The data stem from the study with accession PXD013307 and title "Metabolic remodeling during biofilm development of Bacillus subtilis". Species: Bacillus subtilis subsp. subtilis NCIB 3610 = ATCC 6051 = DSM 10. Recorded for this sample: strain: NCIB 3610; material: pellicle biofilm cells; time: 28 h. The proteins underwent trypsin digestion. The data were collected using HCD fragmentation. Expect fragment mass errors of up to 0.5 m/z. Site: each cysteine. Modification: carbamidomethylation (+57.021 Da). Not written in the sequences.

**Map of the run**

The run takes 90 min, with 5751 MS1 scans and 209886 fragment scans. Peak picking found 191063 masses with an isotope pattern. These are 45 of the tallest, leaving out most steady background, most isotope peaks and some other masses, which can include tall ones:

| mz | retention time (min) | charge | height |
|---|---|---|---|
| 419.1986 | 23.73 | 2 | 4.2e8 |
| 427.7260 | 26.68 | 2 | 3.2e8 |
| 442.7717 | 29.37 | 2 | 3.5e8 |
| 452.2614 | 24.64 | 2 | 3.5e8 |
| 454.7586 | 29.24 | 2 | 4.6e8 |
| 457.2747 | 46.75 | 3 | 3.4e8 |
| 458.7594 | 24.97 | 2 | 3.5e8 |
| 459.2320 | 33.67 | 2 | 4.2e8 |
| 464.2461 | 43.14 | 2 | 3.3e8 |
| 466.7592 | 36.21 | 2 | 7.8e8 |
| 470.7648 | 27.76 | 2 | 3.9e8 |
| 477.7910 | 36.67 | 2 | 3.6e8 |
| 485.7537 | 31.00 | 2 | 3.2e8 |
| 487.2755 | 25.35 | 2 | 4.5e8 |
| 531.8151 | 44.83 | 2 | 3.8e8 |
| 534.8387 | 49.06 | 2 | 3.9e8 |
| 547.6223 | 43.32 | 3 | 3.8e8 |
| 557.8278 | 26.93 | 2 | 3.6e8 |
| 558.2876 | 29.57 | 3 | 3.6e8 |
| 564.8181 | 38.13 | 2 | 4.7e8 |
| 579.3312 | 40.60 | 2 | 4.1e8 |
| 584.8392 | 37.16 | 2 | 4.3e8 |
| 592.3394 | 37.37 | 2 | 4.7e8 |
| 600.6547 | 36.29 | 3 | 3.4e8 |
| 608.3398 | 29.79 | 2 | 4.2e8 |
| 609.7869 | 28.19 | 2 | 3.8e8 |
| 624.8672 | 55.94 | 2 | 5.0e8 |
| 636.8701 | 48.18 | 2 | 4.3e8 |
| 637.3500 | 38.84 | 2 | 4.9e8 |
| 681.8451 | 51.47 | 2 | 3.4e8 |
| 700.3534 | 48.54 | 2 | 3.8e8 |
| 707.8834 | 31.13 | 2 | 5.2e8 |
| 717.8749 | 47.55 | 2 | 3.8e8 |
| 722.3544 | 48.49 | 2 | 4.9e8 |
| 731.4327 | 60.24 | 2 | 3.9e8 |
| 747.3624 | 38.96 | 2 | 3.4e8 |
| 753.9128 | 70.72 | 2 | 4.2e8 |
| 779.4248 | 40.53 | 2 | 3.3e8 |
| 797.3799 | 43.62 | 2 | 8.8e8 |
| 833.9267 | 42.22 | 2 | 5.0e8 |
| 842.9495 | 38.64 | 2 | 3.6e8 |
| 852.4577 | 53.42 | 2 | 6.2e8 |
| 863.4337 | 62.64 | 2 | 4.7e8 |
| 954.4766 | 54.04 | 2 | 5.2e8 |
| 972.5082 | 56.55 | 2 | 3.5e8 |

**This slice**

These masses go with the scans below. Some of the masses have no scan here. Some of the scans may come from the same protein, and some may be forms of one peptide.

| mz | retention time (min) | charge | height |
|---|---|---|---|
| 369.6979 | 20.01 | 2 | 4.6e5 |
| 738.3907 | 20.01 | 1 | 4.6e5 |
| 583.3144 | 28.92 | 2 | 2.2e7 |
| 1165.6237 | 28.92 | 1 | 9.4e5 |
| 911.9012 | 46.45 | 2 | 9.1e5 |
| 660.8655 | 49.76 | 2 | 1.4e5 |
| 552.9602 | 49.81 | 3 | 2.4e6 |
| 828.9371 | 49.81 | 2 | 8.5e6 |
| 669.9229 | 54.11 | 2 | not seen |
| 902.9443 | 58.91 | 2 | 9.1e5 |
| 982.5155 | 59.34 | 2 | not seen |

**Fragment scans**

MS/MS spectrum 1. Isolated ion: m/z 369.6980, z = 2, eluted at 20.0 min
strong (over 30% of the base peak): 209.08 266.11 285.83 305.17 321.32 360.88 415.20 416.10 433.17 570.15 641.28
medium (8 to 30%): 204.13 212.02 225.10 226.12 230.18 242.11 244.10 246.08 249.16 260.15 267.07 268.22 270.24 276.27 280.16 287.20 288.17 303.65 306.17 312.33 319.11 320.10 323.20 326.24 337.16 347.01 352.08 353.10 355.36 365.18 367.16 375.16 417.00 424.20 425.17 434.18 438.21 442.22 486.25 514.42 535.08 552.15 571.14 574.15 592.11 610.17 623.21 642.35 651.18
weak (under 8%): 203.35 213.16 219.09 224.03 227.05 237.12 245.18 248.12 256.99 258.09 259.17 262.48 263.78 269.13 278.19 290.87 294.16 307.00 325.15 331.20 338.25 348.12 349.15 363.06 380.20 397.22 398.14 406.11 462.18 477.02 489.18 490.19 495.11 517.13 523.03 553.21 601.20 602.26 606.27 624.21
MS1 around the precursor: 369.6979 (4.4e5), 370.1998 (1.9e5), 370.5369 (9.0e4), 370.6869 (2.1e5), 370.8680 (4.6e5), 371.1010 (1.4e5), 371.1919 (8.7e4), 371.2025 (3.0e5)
Identified fragments: 204.13 [y2 +GK] | 305.17 [y3 +T] | 433.17 [y4 +Q] | 570.15 [y5 +H] | 285.83 [y5^2] | 641.28 [y6 +A] | 321.32 [y6^2] | 278.19 [a3] | 360.88 [precursor-18^2] | 571.14 [y5+i] | 642.35 [y6+i]
Leading candidate: PAHQTGK
Reliability: confident
From: Minor extracellular protease Vpr (vpr, P29141)

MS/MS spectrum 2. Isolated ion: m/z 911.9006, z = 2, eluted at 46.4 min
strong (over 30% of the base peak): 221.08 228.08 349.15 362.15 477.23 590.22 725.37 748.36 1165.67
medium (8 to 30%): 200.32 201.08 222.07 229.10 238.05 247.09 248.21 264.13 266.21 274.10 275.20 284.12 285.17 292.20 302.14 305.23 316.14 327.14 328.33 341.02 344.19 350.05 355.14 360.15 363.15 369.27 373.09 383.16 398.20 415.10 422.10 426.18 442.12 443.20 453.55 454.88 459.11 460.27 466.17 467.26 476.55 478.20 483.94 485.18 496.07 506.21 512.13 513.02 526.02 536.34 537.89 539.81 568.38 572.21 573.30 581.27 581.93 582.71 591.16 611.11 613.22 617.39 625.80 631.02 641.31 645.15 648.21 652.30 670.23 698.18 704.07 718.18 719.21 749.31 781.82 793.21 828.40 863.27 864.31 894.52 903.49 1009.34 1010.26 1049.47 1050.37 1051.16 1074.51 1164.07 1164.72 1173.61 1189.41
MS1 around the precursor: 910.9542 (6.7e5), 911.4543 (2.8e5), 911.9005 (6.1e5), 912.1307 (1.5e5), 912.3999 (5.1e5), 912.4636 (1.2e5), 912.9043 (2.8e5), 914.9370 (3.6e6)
Identified fragments: 305.23 [y3 +GTK] | 362.15 [y4 +G] | 477.23 [y5 +N[+0.9840]] | 590.22 [y6 +I] | 748.36 [y8 +GT] | 1049.47 [y10 +WD] | 221.08 [b2 +GY] | 349.15 [b3 +Q] | 512.13 [b4 +Y] | 344.19 [y4-18] | 573.30 [y6-17] | 641.31 [b5-18] | 350.05 [b3+i] | 363.15 [y4+i] | 478.20 [y5+i] | 513.02 [b4+i] | 591.16 [y6+i] | 749.31 [y8+i]
Leading candidate: GYQYFDWDGTIN[+0.9840]GGTK
Reliability: confident
From: Minor extracellular protease Vpr (vpr, P29141)

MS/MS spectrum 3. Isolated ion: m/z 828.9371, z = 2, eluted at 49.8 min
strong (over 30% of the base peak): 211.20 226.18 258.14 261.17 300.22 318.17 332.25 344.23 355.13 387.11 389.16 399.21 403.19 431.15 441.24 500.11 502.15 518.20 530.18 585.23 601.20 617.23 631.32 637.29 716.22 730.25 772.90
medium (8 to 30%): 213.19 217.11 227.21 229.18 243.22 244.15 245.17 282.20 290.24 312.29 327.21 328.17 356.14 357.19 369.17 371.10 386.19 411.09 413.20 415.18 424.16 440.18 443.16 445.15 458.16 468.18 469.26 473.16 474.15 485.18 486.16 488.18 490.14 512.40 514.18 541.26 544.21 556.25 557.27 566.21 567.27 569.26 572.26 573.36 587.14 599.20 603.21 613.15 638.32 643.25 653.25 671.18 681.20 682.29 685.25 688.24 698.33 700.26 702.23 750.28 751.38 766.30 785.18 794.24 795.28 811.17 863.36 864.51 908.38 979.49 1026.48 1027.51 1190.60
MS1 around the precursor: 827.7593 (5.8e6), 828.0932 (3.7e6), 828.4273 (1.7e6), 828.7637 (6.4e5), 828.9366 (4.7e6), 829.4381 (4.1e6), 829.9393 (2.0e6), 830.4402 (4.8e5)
Identified fragments: 261.17 [y2 +NK] | 332.25 [y3 +A] | 403.19 [y4 +A] | 566.21 [y5 +Y] | 637.29 [y6 +A] | 750.28 [y7 +L] | 863.36 [y8 +L] | 1026.48 [y9 +Y] | 211.20 [b2 +LP] | 282.20 [b3 +A] | 468.18 [b5 +GE] | 631.32 [b6 +Y] | 244.15 [y2-17] | 386.19 [y4-17] | 440.18 [a5] | 638.32 [y6+i]
Leading candidate: LPAGEYYLLAYAANK
Reliability: probable
From: Minor extracellular protease Vpr (vpr, P29141)

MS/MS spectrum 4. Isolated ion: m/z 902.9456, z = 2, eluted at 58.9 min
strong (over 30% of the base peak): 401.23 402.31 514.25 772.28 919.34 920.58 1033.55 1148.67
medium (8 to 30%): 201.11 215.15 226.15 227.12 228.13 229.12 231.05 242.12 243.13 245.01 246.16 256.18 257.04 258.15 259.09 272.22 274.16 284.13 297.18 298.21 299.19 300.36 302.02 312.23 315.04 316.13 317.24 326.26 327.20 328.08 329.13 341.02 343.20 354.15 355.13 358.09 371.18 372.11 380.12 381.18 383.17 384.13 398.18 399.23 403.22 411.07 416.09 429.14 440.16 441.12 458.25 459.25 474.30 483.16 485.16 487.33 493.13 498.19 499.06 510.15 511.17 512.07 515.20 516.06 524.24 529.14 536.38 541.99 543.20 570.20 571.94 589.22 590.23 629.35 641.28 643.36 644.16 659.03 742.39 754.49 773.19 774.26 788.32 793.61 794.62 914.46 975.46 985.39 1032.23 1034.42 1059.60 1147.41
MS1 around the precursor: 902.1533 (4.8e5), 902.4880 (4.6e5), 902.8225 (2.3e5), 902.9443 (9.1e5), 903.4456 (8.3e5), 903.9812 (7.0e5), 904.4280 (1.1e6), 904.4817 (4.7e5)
Identified fragments: 401.23 [y3 +PER] | 514.25 [y4 +L] | 643.36 [y5 +E] | 772.28 [y6 +E] | 919.34 [y7 +F] | 1147.41 [y9 +DI] | 371.18 [b3 +AIW] | 458.25 [b4 +S] | 529.14 [b5 +A] | 1033.55 [b9] | 440.16 [b4-18] | 511.17 [b5-18] | 343.20 [a3] | 1034.42 [b9+i]
Leading candidate: AIWSAEDIFEELPER
Reliability: confident
From: DNA processing protein DprA (dprA, P39813)

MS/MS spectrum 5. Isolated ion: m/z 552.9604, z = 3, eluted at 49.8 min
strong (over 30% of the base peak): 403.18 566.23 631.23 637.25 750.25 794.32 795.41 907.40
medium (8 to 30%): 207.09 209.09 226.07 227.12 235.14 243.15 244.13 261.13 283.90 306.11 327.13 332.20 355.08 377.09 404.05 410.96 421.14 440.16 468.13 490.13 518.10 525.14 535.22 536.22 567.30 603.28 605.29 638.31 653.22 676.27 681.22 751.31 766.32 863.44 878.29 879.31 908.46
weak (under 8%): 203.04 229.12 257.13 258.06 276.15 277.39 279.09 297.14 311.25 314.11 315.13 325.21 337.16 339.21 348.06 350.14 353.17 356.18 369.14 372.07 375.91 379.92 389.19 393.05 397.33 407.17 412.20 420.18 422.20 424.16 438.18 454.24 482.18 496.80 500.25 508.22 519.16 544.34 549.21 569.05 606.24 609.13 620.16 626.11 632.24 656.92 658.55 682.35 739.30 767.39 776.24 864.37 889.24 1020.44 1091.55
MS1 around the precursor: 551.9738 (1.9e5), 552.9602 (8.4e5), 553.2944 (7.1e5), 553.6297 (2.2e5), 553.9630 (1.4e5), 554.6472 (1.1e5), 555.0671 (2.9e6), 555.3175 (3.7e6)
The same neutral mass as scan 3, in a different charge state and at about the same time. Recurring here: that scan's b6, y2, y3, y4, y5, y6, y7 and y8.
Identified fragments: 261.13 [y2 +NK] | 332.20 [y3 +A] | 403.18 [y4 +A] | 566.23 [y5 +Y] | 637.25 [y6 +A] | 750.25 [y7 +L] | 863.44 [y8 +L] | 339.21 [b4] | 468.13 [b5 +E] | 631.23 [b6 +Y] | 794.32 [b7 +Y] | 907.40 [b8 +L] | 1020.44 [b9 +L] | 1091.55 [b10 +A] | 243.15 [y2-18] | 314.11 [y3-18] | 315.13 [y3-17] | 549.21 [y5-17] | 440.16 [a5] | 603.28 [a6] | 404.05 [y4+i] | 567.30 [y5+i] | 632.24 [b6+i] | 638.31 [y6+i] | 751.31 [y7+i] | 795.41 [b7+i] | 864.37 [y8+i] | 908.46 [b8+i]
Leading candidate: LPAGEYYLLAYAANK
Reliability: confident
From: Minor extracellular protease Vpr (vpr, P29141)

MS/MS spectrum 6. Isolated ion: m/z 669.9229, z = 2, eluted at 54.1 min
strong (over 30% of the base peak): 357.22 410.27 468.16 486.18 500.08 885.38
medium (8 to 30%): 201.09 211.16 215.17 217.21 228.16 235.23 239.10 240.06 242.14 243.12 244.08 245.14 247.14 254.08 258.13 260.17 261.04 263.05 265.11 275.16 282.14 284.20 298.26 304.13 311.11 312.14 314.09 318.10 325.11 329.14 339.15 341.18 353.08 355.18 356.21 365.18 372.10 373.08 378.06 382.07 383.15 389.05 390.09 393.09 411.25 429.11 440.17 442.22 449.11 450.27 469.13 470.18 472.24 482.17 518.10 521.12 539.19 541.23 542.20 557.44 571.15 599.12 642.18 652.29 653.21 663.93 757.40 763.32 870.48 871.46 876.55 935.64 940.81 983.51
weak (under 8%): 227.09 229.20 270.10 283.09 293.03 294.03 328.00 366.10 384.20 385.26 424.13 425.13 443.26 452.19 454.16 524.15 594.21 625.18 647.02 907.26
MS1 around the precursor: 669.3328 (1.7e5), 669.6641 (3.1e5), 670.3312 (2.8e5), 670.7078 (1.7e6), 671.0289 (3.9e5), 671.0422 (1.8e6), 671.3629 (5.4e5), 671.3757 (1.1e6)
Identified fragments: 260.17 [y2 +LK] | 486.18 [y4 +LL] | 757.40 [y7 +SPS] | 870.48 [y8 +L] | 983.51 [y9 +L] | 228.16 [b2 +IN] | 356.21 [b3 +Q] | 242.14 [y2-18] | 355.18 [y3-18] | 468.16 [y4-18] | 211.16 [b2-17] | 339.15 [b3-17] | 452.19 [b4-17] | 328.00 [a3] | 871.46 [y8+i]
Leading candidate: INQLLSPSLLLK
Reliability: probable
From: DNA processing protein DprA (dprA, P39813)

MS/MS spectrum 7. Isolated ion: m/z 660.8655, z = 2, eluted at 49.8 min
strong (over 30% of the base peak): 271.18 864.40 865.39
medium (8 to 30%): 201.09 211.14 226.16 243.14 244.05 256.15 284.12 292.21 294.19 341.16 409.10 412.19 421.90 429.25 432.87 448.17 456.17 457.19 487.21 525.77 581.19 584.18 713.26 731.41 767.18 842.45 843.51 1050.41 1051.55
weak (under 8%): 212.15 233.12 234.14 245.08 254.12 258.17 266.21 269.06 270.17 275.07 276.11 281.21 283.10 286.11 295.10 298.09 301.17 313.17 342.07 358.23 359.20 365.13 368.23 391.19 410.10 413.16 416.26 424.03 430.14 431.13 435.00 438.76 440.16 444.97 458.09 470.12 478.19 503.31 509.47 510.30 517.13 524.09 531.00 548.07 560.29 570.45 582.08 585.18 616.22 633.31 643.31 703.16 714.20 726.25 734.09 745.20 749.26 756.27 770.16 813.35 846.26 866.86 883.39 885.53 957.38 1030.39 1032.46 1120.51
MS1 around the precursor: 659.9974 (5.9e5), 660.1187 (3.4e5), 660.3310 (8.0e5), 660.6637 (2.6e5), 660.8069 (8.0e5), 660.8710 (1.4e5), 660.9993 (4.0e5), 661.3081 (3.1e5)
Identified fragments: 365.13 [y3 +FAK] | 478.19 [y4 +L] | 842.45 [y8] | 421.90 [y8^2] | 1120.51 [y10 +YD] | 201.09 [b2 +SI] | 726.25 [b7-18]
Leading candidate: SIYDPPAVLFAK
Reliability: probable
From: DNA processing protein DprA (dprA, P39813)

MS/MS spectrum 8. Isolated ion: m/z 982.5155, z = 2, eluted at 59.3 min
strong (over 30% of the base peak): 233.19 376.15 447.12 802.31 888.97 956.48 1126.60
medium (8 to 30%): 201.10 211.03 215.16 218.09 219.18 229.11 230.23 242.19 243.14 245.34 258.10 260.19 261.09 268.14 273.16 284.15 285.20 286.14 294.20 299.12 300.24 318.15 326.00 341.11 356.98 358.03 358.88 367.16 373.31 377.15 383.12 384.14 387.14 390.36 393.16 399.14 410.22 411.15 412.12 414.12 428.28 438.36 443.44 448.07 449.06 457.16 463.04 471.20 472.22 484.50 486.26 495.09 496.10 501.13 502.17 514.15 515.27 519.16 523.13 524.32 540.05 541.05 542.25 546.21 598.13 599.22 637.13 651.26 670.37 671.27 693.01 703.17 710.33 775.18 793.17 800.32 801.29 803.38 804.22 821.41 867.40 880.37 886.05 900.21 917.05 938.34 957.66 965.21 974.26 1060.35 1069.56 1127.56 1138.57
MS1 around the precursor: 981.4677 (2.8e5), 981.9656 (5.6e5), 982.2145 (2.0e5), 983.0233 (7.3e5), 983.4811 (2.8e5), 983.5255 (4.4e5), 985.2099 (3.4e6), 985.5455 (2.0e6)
Identified fragments: 260.19 [y2 +IK] | 471.20 [y5 +GGP] | 802.31 [y8 +PYA] | 229.11 [b2 +EV] | 376.15 [b3 +F] | 447.12 [b4 +A] | 546.21 [b5 +V] | 242.19 [y2-18] | 211.03 [b2-18] | 201.10 [a2] | 377.15 [b3+i] | 803.38 [y8+i]
Leading candidate: EVFAVPGSLFDPYAGGPIK
Reliability: confident
From: DNA processing protein DprA (dprA, P39813)

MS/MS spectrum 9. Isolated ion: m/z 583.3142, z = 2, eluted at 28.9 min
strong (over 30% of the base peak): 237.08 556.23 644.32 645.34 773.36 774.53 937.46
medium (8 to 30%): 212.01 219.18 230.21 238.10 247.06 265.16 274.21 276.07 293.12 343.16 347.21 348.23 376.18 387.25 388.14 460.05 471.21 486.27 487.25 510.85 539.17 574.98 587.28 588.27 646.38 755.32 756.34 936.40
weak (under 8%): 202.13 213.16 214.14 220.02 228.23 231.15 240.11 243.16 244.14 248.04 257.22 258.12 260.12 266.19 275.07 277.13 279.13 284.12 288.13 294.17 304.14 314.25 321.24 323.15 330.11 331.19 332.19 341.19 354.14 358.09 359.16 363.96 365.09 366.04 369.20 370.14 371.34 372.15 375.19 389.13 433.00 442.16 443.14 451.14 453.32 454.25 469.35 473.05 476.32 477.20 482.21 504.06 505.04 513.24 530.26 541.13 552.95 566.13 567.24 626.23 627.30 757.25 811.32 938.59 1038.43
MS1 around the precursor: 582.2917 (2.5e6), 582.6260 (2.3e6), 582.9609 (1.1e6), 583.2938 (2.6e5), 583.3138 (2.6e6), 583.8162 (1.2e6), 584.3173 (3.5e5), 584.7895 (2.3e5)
Identified fragments: 274.21 [y2 +VR] | 387.25 [y3 +I] | 486.27 [y4 +V] | 587.28 [y5 +T] | 644.32 [y6 +G] | 773.36 [y7 +E] | 936.40 [y8 +Y] | 369.20 [y3-18] | 627.30 [y6-17] | 756.34 [y7-17] | 212.01 [b3-18] | 375.19 [b4-18] | 504.06 [b5-18] | 202.13 [a3] | 365.09 [a4] | 757.25 [y7-17+i]
Leading candidate: AGTYEGTVIVR
Reliability: confident
From: Minor extracellular protease Vpr (vpr, P29141)

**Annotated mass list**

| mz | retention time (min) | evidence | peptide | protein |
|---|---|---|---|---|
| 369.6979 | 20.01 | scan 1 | PAHQTGK | vpr |
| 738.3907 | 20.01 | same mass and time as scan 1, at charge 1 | PAHQTGK | vpr |
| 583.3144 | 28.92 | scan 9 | AGTYEGTVIVR | vpr |
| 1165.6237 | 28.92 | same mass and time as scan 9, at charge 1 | AGTYEGTVIVR | vpr |
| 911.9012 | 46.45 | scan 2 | GYQYFDWDGTIN[+0.9840]GGTK | vpr |
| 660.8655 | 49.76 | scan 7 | SIYDPPAVLFAK | dprA |
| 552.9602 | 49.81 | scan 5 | LPAGEYYLLAYAANK | vpr |
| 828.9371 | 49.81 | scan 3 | LPAGEYYLLAYAANK | vpr |
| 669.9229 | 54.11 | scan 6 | INQLLSPSLLLK | dprA |
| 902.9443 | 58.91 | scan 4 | AIWSAEDIFEELPER | dprA |
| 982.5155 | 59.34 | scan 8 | EVFAVPGSLFDPYAGGPIK | dprA |

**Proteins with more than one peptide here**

- Scans 1, 2, 3, 5 and 9: 4 peptides of Minor extracellular protease Vpr (vpr, P29141). These scans cover residues 657-663, 677-687 and 761-791 of its 806 residues.
- Scans 4, 6, 7 and 8: 4 peptides of DNA processing protein DprA (dprA, P39813). These scans cover residues 13-24, 91-102, 249-267 and 275-289 of its 297 residues.